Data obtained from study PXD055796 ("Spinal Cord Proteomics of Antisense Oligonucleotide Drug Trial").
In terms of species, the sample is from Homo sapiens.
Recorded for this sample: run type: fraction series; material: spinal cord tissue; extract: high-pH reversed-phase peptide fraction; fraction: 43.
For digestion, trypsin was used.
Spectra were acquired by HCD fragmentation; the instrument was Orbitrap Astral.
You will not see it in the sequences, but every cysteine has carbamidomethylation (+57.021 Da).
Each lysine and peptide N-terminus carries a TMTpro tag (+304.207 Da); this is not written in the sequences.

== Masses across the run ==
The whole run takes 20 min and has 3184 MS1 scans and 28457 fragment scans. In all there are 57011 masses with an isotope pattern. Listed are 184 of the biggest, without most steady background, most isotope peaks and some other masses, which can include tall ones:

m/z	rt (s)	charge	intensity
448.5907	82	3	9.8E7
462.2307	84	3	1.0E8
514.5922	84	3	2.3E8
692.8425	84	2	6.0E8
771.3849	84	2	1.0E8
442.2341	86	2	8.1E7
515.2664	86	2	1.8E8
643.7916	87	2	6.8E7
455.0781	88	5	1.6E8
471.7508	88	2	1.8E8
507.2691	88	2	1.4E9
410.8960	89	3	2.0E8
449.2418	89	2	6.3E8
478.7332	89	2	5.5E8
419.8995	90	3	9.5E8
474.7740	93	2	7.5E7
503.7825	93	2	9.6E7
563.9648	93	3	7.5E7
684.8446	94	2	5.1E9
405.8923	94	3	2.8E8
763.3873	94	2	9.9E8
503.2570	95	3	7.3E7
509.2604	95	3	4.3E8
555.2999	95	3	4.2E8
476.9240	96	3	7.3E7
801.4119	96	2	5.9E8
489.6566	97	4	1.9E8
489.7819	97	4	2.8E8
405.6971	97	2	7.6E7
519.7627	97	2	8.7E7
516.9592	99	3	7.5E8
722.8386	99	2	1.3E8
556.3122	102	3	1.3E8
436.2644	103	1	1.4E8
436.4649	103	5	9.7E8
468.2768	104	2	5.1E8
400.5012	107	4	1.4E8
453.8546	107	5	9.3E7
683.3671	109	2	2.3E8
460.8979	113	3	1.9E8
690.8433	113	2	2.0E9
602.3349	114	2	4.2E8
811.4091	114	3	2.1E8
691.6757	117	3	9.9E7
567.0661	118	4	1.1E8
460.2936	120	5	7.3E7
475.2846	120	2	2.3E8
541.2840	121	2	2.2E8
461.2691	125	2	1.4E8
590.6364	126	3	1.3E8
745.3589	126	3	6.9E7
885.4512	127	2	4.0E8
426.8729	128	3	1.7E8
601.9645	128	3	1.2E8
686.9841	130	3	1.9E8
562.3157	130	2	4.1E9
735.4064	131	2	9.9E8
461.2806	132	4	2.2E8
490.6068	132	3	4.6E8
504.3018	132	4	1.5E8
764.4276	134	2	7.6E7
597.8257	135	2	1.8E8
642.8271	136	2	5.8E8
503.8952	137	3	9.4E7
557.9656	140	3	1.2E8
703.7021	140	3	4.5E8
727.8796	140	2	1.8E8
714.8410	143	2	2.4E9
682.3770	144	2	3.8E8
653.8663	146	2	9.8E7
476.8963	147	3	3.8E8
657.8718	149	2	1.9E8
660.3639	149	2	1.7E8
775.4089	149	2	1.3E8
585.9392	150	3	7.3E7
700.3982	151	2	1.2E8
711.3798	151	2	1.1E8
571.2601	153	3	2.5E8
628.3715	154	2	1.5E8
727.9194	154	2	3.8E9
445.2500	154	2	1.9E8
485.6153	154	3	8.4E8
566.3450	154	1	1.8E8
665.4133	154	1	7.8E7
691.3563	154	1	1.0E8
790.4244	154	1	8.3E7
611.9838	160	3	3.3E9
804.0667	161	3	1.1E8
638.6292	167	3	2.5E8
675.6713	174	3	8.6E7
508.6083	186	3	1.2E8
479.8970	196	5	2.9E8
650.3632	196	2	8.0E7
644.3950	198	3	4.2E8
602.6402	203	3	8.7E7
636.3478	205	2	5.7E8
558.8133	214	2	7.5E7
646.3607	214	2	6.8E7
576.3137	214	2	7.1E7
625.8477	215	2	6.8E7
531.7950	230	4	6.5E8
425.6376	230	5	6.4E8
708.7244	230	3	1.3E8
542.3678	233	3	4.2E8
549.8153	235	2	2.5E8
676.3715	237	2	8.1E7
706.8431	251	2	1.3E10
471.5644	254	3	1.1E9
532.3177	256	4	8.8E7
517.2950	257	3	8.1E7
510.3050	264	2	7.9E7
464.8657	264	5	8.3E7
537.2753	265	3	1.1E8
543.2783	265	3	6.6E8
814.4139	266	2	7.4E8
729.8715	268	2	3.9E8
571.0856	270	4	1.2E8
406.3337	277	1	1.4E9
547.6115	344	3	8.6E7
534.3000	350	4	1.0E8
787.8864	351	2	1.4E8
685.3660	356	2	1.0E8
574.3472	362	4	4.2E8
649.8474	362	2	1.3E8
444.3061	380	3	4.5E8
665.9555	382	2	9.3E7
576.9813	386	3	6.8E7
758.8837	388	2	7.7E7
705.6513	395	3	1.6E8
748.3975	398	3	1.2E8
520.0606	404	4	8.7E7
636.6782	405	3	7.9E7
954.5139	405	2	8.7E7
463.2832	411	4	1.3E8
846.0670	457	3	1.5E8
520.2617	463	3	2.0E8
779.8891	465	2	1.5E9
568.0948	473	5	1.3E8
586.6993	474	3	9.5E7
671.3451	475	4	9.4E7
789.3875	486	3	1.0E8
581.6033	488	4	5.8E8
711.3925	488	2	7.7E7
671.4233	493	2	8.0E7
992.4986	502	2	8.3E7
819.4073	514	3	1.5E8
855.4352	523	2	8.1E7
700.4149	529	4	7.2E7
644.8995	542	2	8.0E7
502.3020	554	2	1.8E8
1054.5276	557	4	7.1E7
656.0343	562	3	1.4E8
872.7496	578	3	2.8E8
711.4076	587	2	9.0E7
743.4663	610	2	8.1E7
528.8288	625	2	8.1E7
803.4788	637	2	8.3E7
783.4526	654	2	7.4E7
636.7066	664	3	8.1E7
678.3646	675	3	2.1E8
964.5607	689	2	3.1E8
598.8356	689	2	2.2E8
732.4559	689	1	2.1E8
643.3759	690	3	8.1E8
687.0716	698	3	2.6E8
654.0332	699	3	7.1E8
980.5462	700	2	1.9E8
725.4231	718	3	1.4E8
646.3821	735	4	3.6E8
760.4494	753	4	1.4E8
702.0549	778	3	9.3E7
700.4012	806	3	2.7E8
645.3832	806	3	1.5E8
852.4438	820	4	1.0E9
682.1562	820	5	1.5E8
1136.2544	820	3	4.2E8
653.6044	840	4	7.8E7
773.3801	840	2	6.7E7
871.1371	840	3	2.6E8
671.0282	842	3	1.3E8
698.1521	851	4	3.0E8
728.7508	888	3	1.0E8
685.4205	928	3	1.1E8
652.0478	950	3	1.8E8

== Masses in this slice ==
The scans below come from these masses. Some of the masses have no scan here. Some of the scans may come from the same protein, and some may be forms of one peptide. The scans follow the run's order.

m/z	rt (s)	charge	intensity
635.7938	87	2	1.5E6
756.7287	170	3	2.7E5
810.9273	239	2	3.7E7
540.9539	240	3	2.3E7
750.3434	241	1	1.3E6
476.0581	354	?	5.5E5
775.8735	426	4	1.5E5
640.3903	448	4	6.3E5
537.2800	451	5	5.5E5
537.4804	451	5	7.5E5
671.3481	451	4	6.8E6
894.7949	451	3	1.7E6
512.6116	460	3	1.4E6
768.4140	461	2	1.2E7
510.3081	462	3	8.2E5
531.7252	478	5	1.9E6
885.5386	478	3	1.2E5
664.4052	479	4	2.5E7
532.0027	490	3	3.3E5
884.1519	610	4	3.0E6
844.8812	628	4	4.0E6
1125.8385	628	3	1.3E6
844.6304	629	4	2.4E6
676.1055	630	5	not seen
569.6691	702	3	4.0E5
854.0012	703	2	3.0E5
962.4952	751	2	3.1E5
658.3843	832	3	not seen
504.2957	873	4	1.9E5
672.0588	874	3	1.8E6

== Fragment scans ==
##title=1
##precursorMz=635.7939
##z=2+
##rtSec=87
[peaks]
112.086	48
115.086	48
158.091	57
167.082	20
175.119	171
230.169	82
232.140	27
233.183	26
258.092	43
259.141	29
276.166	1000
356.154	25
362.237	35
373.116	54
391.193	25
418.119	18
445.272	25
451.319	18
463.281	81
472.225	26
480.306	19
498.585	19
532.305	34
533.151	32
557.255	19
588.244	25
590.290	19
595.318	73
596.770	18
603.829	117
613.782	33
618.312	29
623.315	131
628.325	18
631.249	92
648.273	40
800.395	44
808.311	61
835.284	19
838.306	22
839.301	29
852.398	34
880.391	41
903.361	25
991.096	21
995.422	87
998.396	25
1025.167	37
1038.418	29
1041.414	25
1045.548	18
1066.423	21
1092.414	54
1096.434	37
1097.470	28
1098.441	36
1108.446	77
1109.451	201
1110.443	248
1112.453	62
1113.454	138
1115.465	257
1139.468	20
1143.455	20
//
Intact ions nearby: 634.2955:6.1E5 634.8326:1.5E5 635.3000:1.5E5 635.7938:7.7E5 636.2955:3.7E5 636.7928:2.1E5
Interpreted peaks: 175.119 y1 +R, 276.166 y2 +T, 391.193 y3 +D, 648.273 y5 +PC, 808.311 y6 +C, 362.237 b1 +G, 463.281 b2 +T, 623.315 b3 +C, 880.391 b5 +PC, 995.422 b6 +D, 158.091 y1-NH3, 259.141 y2-NH3, 631.249 y5-NH3, 445.272 b2-H2O, 595.318 a3, 852.398 a5, 258.092 int. CP, 373.116 int. PCD, 418.119 int. CPC, 533.151 int. CPCD, 112.086 imm(R-NH3)
ID: GTCPCDTR
Estimated confidence: very strong

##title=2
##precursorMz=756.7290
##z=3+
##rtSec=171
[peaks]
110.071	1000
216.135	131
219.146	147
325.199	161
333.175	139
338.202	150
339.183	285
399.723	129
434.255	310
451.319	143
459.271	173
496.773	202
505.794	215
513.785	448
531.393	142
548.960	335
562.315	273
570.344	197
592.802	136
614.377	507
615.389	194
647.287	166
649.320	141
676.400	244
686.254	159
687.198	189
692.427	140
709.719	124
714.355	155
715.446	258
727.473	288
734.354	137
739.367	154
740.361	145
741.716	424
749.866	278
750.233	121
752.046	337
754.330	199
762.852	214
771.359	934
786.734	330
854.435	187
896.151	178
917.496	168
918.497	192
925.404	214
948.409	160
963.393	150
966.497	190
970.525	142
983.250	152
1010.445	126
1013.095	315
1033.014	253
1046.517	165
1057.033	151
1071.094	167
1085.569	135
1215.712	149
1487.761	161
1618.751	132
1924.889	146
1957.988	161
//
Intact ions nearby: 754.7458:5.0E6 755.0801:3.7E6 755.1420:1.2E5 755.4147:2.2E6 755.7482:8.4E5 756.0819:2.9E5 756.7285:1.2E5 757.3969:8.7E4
Interpreted peaks: 451.319 y1 +K, 614.377 y2 +Y, 727.473 y3 +I, 1085.569 y6 +NED, 434.255 b1 +E, 562.315 b2 +Q, 917.496 b5 +LQN, 649.320 b8(2+) +HEN, 771.359 b10(2+) +ED, 762.852 b10-NH3(2+), 110.071 imm(H), 918.497 b5 13C
ID: EQLQNHENEDIYK
Estimated confidence: very strong

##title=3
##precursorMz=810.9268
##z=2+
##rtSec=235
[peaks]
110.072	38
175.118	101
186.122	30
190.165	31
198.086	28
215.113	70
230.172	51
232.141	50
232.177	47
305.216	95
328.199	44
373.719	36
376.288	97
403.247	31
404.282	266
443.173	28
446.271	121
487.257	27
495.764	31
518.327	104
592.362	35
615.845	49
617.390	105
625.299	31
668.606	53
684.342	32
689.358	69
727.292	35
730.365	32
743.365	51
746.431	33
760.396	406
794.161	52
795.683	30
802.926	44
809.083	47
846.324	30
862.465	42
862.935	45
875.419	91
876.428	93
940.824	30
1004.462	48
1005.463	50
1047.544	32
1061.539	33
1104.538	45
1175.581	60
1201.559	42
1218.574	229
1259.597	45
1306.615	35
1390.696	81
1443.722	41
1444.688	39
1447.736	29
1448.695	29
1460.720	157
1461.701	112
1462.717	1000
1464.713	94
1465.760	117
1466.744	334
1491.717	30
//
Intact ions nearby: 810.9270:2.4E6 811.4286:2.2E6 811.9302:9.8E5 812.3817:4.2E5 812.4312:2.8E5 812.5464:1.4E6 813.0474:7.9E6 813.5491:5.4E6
Interpreted peaks: 175.118 y1 +R, 232.141 y2 +G, 446.271 y4 +TL, 689.358 y7 +GGE, 760.396 y8 +A, 875.419 y9 +D, 1004.462 y10 +E, 404.282 b1 +V, 518.327 b2 +N, 617.390 b3 +V, 746.431 b4 +E, 1175.581 b9, 215.113 y2-NH3, 328.199 y3-NH3, 743.365 y8-NH3, 1259.597 b10-NH3, 376.288 a1, 305.216 cleaved tag, 876.428 y9 13C, 1005.463 y10 13C
ID: VNVEDAGGETLGR
Estimated confidence: very strong

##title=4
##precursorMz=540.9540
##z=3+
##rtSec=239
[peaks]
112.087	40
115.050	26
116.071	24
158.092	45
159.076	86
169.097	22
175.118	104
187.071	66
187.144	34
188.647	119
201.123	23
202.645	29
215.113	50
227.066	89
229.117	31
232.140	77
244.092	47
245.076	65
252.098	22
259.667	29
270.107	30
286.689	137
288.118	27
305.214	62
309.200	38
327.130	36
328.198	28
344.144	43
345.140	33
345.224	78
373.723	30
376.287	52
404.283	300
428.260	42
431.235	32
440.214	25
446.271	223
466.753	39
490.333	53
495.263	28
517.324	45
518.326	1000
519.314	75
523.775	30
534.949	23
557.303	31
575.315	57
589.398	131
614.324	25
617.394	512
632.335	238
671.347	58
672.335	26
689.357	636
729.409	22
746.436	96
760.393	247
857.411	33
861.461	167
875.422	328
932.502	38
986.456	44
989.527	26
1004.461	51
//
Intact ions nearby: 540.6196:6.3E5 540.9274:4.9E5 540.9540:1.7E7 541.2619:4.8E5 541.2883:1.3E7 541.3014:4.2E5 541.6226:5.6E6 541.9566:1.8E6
Same neutral mass as scan 3, in a different charge state and at about the same time. Recurring here: scan 3's b4, y1, y2, y4, y7, y8, y9 and y10.
Interpreted peaks: 175.118 y1 +R, 232.140 y2 +G, 345.224 y3 +L, 446.271 y4 +T, 575.315 y5 +E, 632.335 y6 +G, 689.357 y7 +G, 760.393 y8 +A, 875.422 y9 +D, 1004.461 y10 +E, 404.283 b1 +V, 518.326 b2 +N, 617.394 b3 +V, 746.436 b4 +E, 861.461 b5 +D, 932.502 b6 +A, 989.527 b7 +G, 158.092 y1-NH3, 215.113 y2-NH3, 328.198 y3-NH3, 428.260 y4-H2O, 557.303 y5-H2O, 614.324 y6-H2O, 671.347 y7-H2O, 672.335 y7-NH3, 857.411 y9-H2O, 986.456 y10-H2O, 729.409 b4-NH3, 376.287 a1, 490.333 a2, 589.398 a3, 534.949 precursor-H2O(3+), 115.050 int. GG, 159.076 int. DA-CO, 187.071 int. DA, 201.123 int. VE-CO, 227.066 int. ED-H2O, 229.117 int. VE, 244.092 int. DAG, 245.076 int. ED, 270.107 int. GET-H2O, 288.118 int. GET, 344.144 int. VED, 345.140 int. GGET, 112.087 imm(R-NH3), 305.214 cleaved tag
ID: VNVEDAGGETLGR
Estimated confidence: very strong

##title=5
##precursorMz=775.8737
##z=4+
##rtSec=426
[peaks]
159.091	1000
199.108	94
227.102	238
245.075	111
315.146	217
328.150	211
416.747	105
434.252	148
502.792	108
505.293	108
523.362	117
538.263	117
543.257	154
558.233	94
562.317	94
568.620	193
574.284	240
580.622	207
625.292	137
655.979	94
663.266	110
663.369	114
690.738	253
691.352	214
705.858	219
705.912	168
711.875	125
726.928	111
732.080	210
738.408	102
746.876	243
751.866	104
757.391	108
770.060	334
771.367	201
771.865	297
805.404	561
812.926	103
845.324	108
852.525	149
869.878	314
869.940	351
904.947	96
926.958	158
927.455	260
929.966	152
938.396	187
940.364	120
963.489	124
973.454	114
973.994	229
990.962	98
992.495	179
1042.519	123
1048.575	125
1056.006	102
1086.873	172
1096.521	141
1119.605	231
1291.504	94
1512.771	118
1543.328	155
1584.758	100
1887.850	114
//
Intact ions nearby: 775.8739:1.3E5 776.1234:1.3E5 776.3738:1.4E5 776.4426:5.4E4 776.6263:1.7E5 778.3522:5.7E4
Interpreted peaks: 502.792 y5(2+), 1119.605 y6 +D, 1512.771 y9 +TYE, 869.940 y11(2+) +PE, 926.958 y12(2+) +N, 434.252 b1 +E, 505.293 b2 +A, 562.317 b3 +G, 691.352 b4 +E, 805.404 b5 +N, 973.454 b6-H2O, 771.367 precursor-H2O(4+), 328.150 int. PET, 558.233 int. ENWQ, 159.091 imm(W), 927.455 y12(2+) 13C
ID: EAGENWQENPETYEDSFYKR
Estimated confidence: very strong

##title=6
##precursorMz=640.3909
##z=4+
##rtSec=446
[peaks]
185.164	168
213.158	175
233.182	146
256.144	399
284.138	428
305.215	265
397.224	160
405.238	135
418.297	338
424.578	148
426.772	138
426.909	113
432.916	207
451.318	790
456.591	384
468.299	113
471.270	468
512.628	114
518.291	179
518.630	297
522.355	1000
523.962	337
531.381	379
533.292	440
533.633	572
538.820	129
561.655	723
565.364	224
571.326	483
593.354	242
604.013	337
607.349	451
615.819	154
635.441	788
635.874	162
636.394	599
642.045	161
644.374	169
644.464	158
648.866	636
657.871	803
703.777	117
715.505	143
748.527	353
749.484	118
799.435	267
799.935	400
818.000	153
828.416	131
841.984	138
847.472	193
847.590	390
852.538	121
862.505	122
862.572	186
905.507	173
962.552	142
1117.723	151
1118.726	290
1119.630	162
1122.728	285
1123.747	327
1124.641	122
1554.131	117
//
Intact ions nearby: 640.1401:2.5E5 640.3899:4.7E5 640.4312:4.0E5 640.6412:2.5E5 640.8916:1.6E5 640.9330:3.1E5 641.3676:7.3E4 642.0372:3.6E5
Interpreted peaks: 451.318 y1 +K, 522.355 y2 +A, 635.441 y3 +I, 748.527 y4 +I, 847.590 y5 +V, 852.538 b2 +KD, 426.772 b2(2+), 538.820 b4(2+) +HS, 607.349 b5(2+) +H, 405.238 b5(3+), 657.871 b6(2+) +T, 471.270 b7(3+) +P, 799.435 b8(2+) +W, 533.292 b8(3+), 905.507 b10(2+) +IV, 604.013 b10(3+), 565.364 y7-NH3(2+), 648.866 b6-H2O(2+), 847.472 b9-NH3(2+), 635.874 precursor-NH3(4+), 185.164 int. IV-CO, 213.158 int. IV, 256.144 int. PW-CO, 284.138 int. PW, 397.224 int. PWI, 305.215 cleaved tag, 799.935 b8(2+) 13C
ID: KDHSHTPWIVIIAK as its M+1 isotope
Estimated confidence: very strong

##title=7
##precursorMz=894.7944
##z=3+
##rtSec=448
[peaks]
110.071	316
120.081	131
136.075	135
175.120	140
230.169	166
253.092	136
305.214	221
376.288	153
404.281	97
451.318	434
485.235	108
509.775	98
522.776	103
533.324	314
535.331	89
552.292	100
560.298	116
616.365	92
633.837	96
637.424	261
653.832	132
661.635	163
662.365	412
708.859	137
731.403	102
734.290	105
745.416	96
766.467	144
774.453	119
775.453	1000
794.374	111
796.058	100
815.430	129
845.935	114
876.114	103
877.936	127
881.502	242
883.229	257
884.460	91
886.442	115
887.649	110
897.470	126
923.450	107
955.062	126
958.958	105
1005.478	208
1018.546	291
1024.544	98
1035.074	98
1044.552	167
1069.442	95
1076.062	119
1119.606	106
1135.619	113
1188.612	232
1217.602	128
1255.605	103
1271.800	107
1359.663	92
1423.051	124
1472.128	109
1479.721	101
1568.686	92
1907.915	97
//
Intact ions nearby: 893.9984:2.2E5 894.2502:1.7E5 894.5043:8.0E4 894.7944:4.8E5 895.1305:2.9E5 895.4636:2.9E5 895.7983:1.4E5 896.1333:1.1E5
Interpreted peaks: 451.318 y1 +K, 637.424 y3 +SV, 766.467 y4 +E, 881.502 y5 +D, 1018.546 y6 +H, 509.775 y6(2+), 1119.606 y7 +T, 560.298 y7(2+), 633.837 y8(2+) +F, 1907.915 y15, 404.281 b1 +V, 533.324 b2 +E, 662.365 b3 +E, 775.453 b4 +L, 1044.552 b7 +PGD, 1188.612 b9 +SG, 958.958 b15(2+), 376.288 a1, 253.092 int. HD, 110.071 imm(H), 120.081 imm(F), 305.214 cleaved tag
ID: VEELPGDSGVEFTHDESVK
Estimated confidence: very strong

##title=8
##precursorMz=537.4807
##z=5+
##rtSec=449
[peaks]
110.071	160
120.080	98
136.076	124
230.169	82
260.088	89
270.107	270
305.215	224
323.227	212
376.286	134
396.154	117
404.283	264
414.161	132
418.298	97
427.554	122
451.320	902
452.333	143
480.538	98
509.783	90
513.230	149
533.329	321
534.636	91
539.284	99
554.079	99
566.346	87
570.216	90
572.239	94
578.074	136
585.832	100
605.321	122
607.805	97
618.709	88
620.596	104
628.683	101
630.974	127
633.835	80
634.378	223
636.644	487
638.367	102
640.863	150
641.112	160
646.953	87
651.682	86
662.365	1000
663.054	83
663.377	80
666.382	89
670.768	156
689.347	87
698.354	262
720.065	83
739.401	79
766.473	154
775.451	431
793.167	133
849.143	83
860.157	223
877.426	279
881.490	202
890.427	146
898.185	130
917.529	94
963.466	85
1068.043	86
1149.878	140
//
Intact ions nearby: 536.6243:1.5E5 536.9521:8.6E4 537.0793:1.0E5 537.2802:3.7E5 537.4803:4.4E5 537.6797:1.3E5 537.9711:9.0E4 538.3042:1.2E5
Interpreted peaks: 451.320 y1 +K, 766.473 y4 +ESV, 881.490 y5 +D, 509.783 y6(2+) +H, 633.835 y8(2+) +FT, 698.354 y9(2+) +E, 877.426 y13(2+), 636.644 y15(3+) +PG, 404.283 b1 +V, 533.329 b2 +E, 662.365 b3 +E, 775.451 b4 +L, 689.347 y9-H2O(2+), 376.286 a1, 634.378 a3, 260.088 int. GDS, 270.107 int. PGD, 414.161 int. PGDSG, 513.230 int. PGDSGV, 110.071 imm(H), 120.080 imm(F), 305.215 cleaved tag
ID: VEELPGDSGVEFTHDESVK as its M+1 isotope
Estimated confidence: very strong

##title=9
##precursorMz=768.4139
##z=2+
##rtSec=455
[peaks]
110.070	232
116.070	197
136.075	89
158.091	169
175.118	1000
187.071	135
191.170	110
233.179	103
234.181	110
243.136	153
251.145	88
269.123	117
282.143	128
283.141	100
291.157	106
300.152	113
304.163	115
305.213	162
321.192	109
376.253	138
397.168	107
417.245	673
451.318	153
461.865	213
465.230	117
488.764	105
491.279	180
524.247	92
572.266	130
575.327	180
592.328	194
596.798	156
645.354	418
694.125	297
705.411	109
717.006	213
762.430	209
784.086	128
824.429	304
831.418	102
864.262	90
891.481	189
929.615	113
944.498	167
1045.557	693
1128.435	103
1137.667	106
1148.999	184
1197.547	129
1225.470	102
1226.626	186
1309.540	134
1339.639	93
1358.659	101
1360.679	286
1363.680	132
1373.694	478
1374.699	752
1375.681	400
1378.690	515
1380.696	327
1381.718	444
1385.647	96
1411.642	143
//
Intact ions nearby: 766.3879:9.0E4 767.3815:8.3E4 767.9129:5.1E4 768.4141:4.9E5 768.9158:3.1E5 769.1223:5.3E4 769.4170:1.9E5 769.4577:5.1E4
Interpreted peaks: 175.118 y1 +R, 304.163 y2 +E, 417.245 y3 +L, 645.354 y5 +LD, 831.418 y7 +GE, 944.498 y8 +L, 1045.557 y9 +T, 376.253 b1 +A, 491.279 b2 +D, 592.328 b3 +T, 705.411 b4 +L, 762.430 b5 +G, 891.481 b6 +E, 158.091 y1-NH3, 305.213 cleaved tag
ID: ADTLGELDLER
Estimated confidence: very strong

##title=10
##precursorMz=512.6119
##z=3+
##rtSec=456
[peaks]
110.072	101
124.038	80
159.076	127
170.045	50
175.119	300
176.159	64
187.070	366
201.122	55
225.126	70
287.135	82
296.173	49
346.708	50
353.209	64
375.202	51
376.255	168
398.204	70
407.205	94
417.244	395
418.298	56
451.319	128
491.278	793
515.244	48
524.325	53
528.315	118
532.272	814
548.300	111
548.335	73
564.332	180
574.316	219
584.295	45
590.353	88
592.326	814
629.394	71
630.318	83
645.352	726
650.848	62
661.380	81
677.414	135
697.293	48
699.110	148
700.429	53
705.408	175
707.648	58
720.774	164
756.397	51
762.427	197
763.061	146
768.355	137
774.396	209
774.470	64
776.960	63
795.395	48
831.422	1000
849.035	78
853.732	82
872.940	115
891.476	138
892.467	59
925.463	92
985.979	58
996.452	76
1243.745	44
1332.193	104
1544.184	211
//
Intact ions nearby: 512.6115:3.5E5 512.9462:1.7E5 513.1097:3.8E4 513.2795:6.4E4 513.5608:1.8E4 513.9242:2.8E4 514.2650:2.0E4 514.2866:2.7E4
The same neutral mass as scan 9, in a different charge state and at about the same time. Recurring here: scan 9's b3, b4, b5, b6, y1, y3, y5 and y7.
Interpreted peaks: 175.119 y1 +R, 417.244 y3 +LE, 532.272 y4 +D, 645.352 y5 +L, 774.396 y6 +E, 831.422 y7 +G, 376.255 b1 +A, 491.278 b2 +D, 592.326 b3 +T, 705.408 b4 +L, 762.427 b5 +G, 891.476 b6 +E, 287.135 y2-NH3, 515.244 y4-NH3, 756.397 y6-H2O, 407.205 y7-H2O(2+), 574.316 b3-H2O, 564.332 a3, 677.414 a4, 159.076 int. GE-CO, 187.070 int. GE
ID: ADTLGELDLER
Estimated confidence: very strong

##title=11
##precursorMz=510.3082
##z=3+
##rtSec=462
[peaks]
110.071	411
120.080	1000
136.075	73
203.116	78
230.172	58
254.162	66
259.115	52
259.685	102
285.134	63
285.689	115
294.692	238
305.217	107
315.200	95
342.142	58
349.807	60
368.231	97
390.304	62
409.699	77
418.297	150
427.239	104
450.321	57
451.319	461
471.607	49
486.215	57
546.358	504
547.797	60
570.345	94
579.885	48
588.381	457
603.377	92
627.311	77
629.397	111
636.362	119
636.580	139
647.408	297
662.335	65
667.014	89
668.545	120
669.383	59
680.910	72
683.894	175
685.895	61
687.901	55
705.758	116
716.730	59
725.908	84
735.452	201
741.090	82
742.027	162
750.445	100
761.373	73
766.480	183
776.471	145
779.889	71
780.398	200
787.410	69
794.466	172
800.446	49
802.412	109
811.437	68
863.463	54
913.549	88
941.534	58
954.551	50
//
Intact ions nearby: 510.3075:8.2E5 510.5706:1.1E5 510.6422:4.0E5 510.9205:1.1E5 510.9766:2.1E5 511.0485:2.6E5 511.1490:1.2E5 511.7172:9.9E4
Interpreted peaks: 451.319 y1 +K, 588.381 y2 +H, 294.692 y2(2+), 735.452 y3 +F, 368.231 y3(2+), 418.297 b1 +L, 546.358 b2 +Q, 647.408 b3 +T, 794.466 b4 +F, 941.534 b5 +F, 547.797 y6-NH3(2+), 629.397 b3-H2O, 776.471 b4-H2O, 390.304 a1, 766.480 a4, 913.549 a5, 285.134 int. FH, 110.071 imm(H), 120.080 imm(F)
ID: LQTFFHK
Estimated confidence: strong
Competing matches: IQTFFHK - very weak
These differ only by I and L, which have the same mass.

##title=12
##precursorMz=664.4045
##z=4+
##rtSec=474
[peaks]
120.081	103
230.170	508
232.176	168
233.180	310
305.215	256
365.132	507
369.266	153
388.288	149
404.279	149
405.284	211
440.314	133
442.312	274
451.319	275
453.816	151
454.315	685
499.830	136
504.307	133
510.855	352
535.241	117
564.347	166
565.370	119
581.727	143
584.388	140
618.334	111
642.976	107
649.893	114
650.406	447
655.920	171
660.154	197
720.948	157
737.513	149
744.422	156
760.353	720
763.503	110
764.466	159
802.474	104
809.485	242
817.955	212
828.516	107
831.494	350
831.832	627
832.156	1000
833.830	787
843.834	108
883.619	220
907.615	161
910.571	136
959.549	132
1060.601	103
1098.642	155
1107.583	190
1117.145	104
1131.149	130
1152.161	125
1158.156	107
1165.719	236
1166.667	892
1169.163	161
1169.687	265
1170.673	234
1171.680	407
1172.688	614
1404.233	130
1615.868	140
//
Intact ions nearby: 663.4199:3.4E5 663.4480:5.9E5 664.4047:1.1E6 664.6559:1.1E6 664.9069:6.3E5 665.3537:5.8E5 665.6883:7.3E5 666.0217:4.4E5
Interpreted peaks: 451.319 y1 +K, 883.619 y2 +K, 442.312 y2(2+), 499.830 y3(2+) +D, 564.347 y4(2+) +E, 744.422 y7(2+) +CLS, 817.955 y8(2+) +F, 959.549 y11(2+) +AVL, 737.513 b1 +K, 369.266 b1(2+), 907.615 b3 +AV, 454.315 b3(2+), 510.855 b4(2+) +L, 584.388 b5(2+) +F, 720.948 b7(2+) +CL, 764.466 b8(2+) +S, 660.154 precursor-NH3(4+), 120.081 imm(F), 305.215 cleaved tag
ID: KAVLFCLSEDKK
Estimated confidence: very strong

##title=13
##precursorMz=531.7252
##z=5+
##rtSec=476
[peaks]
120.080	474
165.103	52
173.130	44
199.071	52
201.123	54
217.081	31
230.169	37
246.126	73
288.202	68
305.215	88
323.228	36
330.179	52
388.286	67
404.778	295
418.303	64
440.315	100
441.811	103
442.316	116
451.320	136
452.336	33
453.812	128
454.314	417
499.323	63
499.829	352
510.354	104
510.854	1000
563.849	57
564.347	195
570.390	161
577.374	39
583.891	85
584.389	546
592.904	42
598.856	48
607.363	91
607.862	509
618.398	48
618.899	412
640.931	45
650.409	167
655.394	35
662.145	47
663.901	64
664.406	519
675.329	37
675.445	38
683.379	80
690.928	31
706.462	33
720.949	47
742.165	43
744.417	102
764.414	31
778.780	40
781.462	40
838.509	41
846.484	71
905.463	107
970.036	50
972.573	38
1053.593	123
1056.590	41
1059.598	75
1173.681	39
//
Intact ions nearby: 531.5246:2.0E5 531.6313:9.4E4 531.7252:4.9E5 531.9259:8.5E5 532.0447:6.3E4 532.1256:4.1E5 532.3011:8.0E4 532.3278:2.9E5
The same neutral mass as scan 12, in a different charge state and at about the same time. The peaks in common include that scan's b4(2+), b5(2+), b7(2+), y1, y2(2+), y3(2+), y4(2+) and y7(2+).
Interpreted peaks: 451.320 y1 +K, 442.316 y2(2+) +K, 499.829 y3(2+) +D, 564.347 y4(2+) +E, 607.862 y5(2+) +S, 744.417 y7(2+) +CL, 404.778 b2(2+) +KA, 454.314 b3(2+) +V, 510.854 b4(2+) +L, 584.389 b5(2+) +F, 664.406 b6(2+) +C, 720.949 b7(2+) +L, 598.856 y5-H2O(2+), 655.394 b6-H2O(2+), 199.071 int. SE-H2O, 201.123 int. LS, 217.081 int. SE, 764.414 int. SEDK, 120.080 imm(F), 305.215 cleaved tag
ID: KAVLFCLSEDKK
Estimated confidence: very strong

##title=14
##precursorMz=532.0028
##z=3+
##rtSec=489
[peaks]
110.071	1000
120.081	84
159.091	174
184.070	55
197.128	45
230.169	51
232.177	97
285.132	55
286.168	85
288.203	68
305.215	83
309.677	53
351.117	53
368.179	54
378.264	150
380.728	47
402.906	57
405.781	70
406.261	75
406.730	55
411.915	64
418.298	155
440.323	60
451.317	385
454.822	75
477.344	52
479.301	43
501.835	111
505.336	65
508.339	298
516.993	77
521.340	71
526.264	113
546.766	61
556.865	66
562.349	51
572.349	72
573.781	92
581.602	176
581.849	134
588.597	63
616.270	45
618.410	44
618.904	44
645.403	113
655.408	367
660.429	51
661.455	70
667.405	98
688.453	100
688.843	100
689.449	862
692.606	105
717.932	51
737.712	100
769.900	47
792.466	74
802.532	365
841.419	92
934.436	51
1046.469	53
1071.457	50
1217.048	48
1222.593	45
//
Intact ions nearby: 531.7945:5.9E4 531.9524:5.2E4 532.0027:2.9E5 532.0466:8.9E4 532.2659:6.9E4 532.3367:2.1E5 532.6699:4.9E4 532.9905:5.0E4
Interpreted peaks: 451.317 y1 +K, 508.339 y2 +G, 655.408 y3 +F, 792.466 y4 +H, 406.261 b1 +T, 618.410 b3 +VL, 689.449 b4 +A, 802.532 b5 +I, 572.349 b8(2+) +HFG, 378.264 a1, 661.455 a4, 285.132 int. HF, 110.071 imm(H), 120.081 imm(F), 305.215 cleaved tag
ID: TVLAIHFGK
Estimated confidence: very strong

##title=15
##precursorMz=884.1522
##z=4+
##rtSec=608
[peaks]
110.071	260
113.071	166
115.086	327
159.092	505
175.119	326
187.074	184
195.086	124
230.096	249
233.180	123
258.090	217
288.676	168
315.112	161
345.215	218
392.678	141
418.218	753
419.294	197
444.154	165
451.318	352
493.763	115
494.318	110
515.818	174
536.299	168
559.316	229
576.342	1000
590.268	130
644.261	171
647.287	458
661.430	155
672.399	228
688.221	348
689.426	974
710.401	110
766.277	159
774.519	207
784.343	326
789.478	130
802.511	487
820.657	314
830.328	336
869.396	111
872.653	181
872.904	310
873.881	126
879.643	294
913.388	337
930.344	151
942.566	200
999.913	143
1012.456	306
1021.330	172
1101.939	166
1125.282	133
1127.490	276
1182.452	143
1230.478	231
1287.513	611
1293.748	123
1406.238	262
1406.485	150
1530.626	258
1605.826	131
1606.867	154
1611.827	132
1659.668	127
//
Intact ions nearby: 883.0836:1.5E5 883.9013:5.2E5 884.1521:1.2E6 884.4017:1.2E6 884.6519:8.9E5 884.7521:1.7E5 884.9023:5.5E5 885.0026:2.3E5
Interpreted peaks: 175.119 y1 +R, 418.218 y3 +GW, 590.268 y5 +GD, 647.287 y6 +G, 784.343 y7 +H, 392.678 y7(2+), 913.388 y8 +E, 1012.456 y9 +V, 1127.490 y10 +D, 1287.513 y11 +C, 644.261 y11(2+), 1530.626 y13 +GW, 1659.668 y14 +E, 830.328 y14(2+), 1101.939 y19(2+), 1230.478 y21(2+) +PC, 820.657 y21(3+), 576.342 b2 +RN(deam), 288.676 b2(2+), 689.426 b3 +L, 345.215 b3(2+), 802.511 b4 +L, 999.913 y17-H2O(2+), 559.316 b2-NH3, 672.399 b3-NH3, 661.430 a3, 774.519 a4, 195.086 int. HG, 230.096 int. PC-CO, 258.090 int. PC, 315.112 int. PCG, 444.154 int. PCGE, 688.221 int. PCGEED, 110.071 imm(H), 159.092 imm(W)
ID: RN(deam)LLRNPCGEEDLEGWCDVEHGGDGWR as its M+2 isotope
Estimated confidence: strong

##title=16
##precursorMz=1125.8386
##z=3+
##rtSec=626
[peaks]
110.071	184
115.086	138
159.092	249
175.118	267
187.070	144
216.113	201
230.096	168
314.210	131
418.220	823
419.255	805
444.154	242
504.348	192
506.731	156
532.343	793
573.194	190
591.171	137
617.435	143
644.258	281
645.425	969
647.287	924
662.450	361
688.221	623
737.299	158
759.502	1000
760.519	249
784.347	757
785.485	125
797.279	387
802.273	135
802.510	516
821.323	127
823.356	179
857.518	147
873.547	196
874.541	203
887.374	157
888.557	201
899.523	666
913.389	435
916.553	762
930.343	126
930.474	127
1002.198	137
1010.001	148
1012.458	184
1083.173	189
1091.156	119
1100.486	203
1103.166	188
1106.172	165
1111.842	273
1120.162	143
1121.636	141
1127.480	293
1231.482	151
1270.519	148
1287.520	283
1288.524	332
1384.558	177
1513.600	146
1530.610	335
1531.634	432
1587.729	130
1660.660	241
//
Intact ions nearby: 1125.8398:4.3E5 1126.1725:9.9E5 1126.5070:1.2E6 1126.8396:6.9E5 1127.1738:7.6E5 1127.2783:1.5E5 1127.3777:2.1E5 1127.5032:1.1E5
Interpreted peaks: 175.118 y1 +R, 418.220 y3 +GW, 647.287 y6 +GGD, 784.347 y7 +H, 913.389 y8 +E, 1012.458 y9 +V, 506.731 y9(2+), 1127.480 y10 +D, 1287.520 y11 +C, 644.258 y11(2+), 737.299 y12(2+) +W, 1530.610 y13 +G, 419.255 b1 +N, 532.343 b2 +L, 645.425 b3 +L, 802.510 b4 +R(cit), 916.553 b5 +N, 1513.600 y13-NH3, 821.323 y14-H2O(2+), 785.485 b4-NH3, 899.523 b5-NH3, 504.348 a2, 617.435 a3, 888.557 a5, 1120.162 precursor-NH3(3+), 187.070 int. GE, 444.154 int. PCGE, 573.194 int. PCGEE, 688.221 int. PCGEED, 110.071 imm(H), 159.092 imm(W), 1288.524 y11 13C
ID: NLLR(cit)NPCGEEDLEGWCDVEHGGDGWR
Estimated confidence: strong

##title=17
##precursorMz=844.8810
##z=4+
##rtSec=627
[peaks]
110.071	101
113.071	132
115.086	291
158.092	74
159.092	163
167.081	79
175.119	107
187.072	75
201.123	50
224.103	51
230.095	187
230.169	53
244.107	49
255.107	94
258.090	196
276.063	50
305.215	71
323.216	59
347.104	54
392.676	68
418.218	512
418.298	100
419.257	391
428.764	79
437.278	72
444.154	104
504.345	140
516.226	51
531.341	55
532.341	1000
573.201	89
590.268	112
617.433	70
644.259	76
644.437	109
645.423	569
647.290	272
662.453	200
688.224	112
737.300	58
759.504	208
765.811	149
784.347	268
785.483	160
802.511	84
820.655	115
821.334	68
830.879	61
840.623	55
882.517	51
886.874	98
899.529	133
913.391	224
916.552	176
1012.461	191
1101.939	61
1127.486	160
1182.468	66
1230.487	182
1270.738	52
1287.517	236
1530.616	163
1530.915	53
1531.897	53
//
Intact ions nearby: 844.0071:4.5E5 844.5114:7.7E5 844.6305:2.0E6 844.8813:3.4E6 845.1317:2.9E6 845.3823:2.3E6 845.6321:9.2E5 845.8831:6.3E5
Interpreted peaks: 175.119 y1 +R, 418.218 y3 +GW, 590.268 y5 +GD, 647.290 y6 +G, 784.347 y7 +H, 392.676 y7(2+), 913.391 y8 +E, 1012.461 y9 +V, 1127.486 y10 +D, 1287.517 y11 +C, 644.259 y11(2+), 737.300 y12(2+) +W, 1530.616 y13 +G, 765.811 y13(2+), 886.874 y15(2+) +LE, 1101.939 y19(2+), 1230.487 y21(2+) +PC, 820.655 y21(3+), 419.257 b1 +N, 532.341 b2 +L, 645.423 b3 +L, 916.552 b5 +RN(deam), 158.092 y1-NH3, 821.334 y14-H2O(2+), 899.529 b5-NH3, 504.345 a2, 617.433 a3, 187.072 int. GE, 230.095 int. PC-CO, 244.107 int. GW, 258.090 int. PC, 276.063 int. CD, 347.104 int. CGE, 444.154 int. PCGE, 573.201 int. PCGEE, 688.224 int. PCGEED, 110.071 imm(H), 159.092 imm(W), 305.215 cleaved tag
ID: NLLRN(deam)PCGEEDLEGWCDVEHGGDGWR as its M+1 isotope
Estimated confidence: strong

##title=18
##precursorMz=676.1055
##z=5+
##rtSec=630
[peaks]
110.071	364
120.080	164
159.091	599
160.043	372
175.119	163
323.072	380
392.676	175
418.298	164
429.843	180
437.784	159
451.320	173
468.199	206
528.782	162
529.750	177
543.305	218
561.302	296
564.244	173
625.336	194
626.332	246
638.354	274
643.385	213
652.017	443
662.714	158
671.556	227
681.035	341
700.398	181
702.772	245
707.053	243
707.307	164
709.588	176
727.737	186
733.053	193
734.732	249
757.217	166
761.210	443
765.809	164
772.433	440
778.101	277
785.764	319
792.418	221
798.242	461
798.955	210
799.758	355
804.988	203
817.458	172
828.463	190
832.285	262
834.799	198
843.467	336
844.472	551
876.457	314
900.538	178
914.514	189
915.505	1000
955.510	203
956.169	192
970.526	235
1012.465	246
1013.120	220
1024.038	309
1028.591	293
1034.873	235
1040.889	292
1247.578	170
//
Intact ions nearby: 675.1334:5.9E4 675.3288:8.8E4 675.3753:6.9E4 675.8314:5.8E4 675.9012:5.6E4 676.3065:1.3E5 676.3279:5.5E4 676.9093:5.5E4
Interpreted peaks: 175.119 y1 +R, 392.676 y7(2+), 1012.465 y9 +VE, 564.244 y10(2+) +D, 429.843 y11(3+) +C, 765.809 y13(2+) +GW, 110.071 imm(H), 159.091 imm(W)
ID: N(deam)LLRNPCGEEDLEGWCDVEHGGDGWR as its M+1 isotope
Estimated confidence: very weak
Competing matches: NLLRN(deam)PCGEEDLEGWCDVEHGGDGWR as its M+1 isotope - very weak

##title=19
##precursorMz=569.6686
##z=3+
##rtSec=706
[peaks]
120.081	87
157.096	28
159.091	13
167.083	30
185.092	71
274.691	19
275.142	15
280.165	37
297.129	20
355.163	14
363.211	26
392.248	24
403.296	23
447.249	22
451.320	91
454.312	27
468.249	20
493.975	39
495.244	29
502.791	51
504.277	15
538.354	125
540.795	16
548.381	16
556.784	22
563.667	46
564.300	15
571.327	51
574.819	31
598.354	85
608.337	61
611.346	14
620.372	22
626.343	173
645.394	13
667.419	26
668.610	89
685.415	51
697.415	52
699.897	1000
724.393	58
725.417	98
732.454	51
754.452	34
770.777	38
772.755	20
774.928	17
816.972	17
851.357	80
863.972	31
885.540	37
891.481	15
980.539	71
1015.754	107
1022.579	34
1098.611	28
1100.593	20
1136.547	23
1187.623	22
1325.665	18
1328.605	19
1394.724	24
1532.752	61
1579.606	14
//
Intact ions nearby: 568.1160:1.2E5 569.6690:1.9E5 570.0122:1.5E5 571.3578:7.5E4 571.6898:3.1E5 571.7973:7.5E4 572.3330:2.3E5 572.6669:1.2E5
Interpreted peaks: 451.320 y1 +K, 538.354 y2 +S, 685.415 y3 +F, 885.540 y5 +SL, 392.248 b1 +S, 626.343 b3 +SF, 725.417 b4 +V, 1022.579 b7 +PSL, 667.419 y3-H2O, 608.337 b3-H2O, 891.481 b6-H2O, 598.354 a3, 563.667 precursor-H2O(3+), 120.081 imm(F)
ID: SSFVPSLFSK
Estimated confidence: very strong

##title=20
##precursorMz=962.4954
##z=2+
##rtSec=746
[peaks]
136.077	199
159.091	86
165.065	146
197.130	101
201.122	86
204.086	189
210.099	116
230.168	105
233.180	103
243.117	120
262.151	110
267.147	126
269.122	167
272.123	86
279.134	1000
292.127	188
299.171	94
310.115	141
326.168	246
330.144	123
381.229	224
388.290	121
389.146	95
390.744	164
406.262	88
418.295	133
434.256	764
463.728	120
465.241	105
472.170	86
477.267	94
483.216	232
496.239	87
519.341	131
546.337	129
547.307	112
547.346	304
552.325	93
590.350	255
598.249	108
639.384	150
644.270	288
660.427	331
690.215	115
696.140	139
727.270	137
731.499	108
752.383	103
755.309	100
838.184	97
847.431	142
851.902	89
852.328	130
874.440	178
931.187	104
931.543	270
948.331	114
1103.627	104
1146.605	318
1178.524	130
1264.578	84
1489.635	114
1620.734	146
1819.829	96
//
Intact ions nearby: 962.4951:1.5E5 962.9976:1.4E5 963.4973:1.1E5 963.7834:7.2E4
Interpreted peaks: 279.134 y2 +PY, 1264.578 y12, 434.256 b1 +E, 547.346 b2 +I, 660.427 b3 +L, 931.543 b6 +VGD, 406.262 a1, 519.341 a2, 272.123 int. VGD, 136.077 imm(Y)
ID: EILVGDVGQTVDDPY
Estimated confidence: weak

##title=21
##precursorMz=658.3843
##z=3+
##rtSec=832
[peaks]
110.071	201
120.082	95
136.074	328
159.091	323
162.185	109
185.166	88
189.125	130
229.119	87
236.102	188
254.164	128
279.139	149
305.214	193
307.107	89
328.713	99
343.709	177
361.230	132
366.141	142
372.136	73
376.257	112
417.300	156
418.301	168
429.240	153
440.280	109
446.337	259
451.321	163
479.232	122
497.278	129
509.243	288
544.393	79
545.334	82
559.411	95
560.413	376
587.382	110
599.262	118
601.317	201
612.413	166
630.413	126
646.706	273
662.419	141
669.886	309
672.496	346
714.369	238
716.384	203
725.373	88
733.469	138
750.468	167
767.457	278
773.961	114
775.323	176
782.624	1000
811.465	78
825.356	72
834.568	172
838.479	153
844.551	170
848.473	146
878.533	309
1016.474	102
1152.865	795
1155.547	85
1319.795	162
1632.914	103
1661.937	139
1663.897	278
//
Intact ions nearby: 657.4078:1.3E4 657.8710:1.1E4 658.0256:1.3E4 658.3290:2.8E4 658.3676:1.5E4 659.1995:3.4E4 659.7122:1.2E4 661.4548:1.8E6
Interpreted peaks: -
ID: unassigned

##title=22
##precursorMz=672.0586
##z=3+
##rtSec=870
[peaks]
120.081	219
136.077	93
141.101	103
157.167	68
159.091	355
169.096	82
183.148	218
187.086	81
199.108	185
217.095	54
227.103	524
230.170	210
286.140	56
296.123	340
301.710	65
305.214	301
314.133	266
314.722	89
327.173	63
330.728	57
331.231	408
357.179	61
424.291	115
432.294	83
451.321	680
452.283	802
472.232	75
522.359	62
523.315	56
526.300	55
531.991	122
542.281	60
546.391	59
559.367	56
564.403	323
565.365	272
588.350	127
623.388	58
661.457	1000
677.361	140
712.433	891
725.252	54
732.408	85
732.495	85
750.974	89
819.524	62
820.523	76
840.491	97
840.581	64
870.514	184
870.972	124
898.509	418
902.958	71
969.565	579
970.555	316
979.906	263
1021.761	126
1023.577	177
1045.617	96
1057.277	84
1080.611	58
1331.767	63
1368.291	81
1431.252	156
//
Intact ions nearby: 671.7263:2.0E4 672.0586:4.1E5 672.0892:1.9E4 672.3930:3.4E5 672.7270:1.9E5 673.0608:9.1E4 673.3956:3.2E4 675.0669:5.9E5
Interpreted peaks: 451.321 y1 +K, 564.403 y2 +L, 661.457 y3 +P, 331.231 y3(2+), 732.495 y4 +A, 819.524 y5 +S, 1045.617 y7 +PE, 523.315 y7(2+), 452.283 b1 +F, 565.365 b2 +I, 712.433 b3 +F, 898.509 b4 +W, 546.391 y2-H2O, 424.291 a1, 870.514 a4, 141.101 int. AP-CO, 169.096 int. AP, 199.108 int. PE-CO, 227.103 int. PE, 296.123 int. PES-H2O, 314.133 int. PES, 120.081 imm(F), 159.091 imm(W), 305.214 cleaved tag
ID: FIFWAPESAPLK
Estimated confidence: very strong

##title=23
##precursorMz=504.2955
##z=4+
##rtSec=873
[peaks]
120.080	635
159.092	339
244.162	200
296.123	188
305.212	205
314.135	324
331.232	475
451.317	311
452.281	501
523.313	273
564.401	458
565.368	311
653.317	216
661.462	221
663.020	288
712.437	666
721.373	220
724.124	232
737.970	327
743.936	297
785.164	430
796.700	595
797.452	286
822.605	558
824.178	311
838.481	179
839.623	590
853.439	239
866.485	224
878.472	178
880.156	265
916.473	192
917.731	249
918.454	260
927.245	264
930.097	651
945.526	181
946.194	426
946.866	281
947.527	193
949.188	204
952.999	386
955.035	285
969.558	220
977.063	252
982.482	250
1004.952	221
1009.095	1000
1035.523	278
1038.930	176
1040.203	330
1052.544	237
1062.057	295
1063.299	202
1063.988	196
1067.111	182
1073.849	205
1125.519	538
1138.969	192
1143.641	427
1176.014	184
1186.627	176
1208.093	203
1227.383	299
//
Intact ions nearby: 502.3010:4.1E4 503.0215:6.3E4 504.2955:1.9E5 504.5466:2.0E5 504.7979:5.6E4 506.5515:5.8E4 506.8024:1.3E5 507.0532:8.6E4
Same neutral mass as scan 22, in a different charge state and at about the same time. Recurring here: that scan's b1, b2, b3, y1, y2, y3, y3(2+) and y7(2+).
Interpreted peaks: 451.317 y1 +K, 564.401 y2 +L, 661.462 y3 +P, 331.232 y3(2+), 523.313 y7(2+), 452.281 b1 +F, 565.368 b2 +I, 712.437 b3 +F, 969.558 b5 +WA, 296.123 int. PES-H2O, 314.135 int. PES, 120.080 imm(F), 159.092 imm(W), 305.212 cleaved tag
ID: FIFWAPESAPLK
Estimated confidence: very strong

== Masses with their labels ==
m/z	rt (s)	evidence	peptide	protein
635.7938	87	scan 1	GTCPCDTR	CACNA2D1
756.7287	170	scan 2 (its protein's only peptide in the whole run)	EQLQNHENEDIYK	KPNA4 (rests on one peptide)
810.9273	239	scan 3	VNVEDAGGETLGR	HBG1 (or a close relative)
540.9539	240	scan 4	VNVEDAGGETLGR	HBG1 (or a close relative)
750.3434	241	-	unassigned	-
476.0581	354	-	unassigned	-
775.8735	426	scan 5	EAGENWQENPETYEDSFYKR	CACNA2D1
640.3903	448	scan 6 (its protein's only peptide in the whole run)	KDHSHTPWIVIIAK as its M+1 isotope	NAE1 (rests on one peptide)
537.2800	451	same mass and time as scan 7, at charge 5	VEELPGDSGVEFTHDESVK	FBXO2
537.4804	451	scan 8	VEELPGDSGVEFTHDESVK as its M+1 isotope	FBXO2
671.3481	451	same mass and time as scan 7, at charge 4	VEELPGDSGVEFTHDESVK	FBXO2
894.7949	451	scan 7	VEELPGDSGVEFTHDESVK	FBXO2
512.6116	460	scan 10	ADTLGELDLER	ACOT1 (or a close relative)
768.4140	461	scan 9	ADTLGELDLER	ACOT1 (or a close relative)
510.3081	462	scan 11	LQTFFHK	ACOT1 (or a close relative)
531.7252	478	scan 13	KAVLFCLSEDKK	CFL1
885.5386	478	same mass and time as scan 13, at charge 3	KAVLFCLSEDKK	CFL1
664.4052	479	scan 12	KAVLFCLSEDKK	CFL1
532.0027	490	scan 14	TVLAIHFGK	HBG1 (or a close relative)
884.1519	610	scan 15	RN(deam)LLRNPCGEEDLEGWCDVEHGGDGWR as its M+2 isotope	FBXO2
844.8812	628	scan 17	NLLRN(deam)PCGEEDLEGWCDVEHGGDGWR as its M+1 isotope	FBXO2
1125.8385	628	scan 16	NLLR(cit)NPCGEEDLEGWCDVEHGGDGWR	FBXO2
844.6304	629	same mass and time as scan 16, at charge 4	NLLR(cit)NPCGEEDLEGWCDVEHGGDGWR	FBXO2
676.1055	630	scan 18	N(deam)LLRNPCGEEDLEGWCDVEHGGDGWR as its M+1 isotope (only a guess)	FBXO2, if the peptide is right
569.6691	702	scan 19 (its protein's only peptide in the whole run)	SSFVPSLFSK	CASP7 (rests on one peptide)
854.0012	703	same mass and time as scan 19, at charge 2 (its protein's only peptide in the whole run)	SSFVPSLFSK	CASP7 (rests on one peptide)
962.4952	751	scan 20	EILVGDVGQTVDDPY (only a guess)	CFL1, if the peptide is right
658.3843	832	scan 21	unassigned	-
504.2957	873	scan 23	FIFWAPESAPLK	CFL1 (or a close relative)
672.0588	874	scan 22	FIFWAPESAPLK	CFL1 (or a close relative)

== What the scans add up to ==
- Scans 1 and 5: 2 peptides of Voltage-dependent calcium channel subunit alpha-2/delta-1 (CACNA2D1, P54289). These scans cover residues 747-766 and 1022-1029 of its 1103 residues.
- Scans 3, 4 and 14: 2 peptides of Hemoglobin subunit gamma-1 (HBG1, P69891). These scans cover residues 19-31 and 113-121 of its 147 residues. Each could also come from a close relative.
- Scans 7, 8, 15, 16 and 17: 3 peptides of F-box only protein 2 (FBXO2, Q9UK22). These scans cover residues 121-166 of its 296 residues. Scan 18 may belong here too.
- Scans 9, 10 and 11: 2 peptides of Acyl-coenzyme A thioesterase 1 (ACOT1, Q86TX2). These scans cover residues 54-64 and 402-408 of its 421 residues. Each could also come from a close relative.
- Scans 12, 13, 22 and 23: 2 peptides of Cofilin-1 (CFL1, P23528). These scans cover residues 34-45 and 101-112 of its 166 residues. 1 of the peptides could also come from a close relative. Scan 20 may belong here too.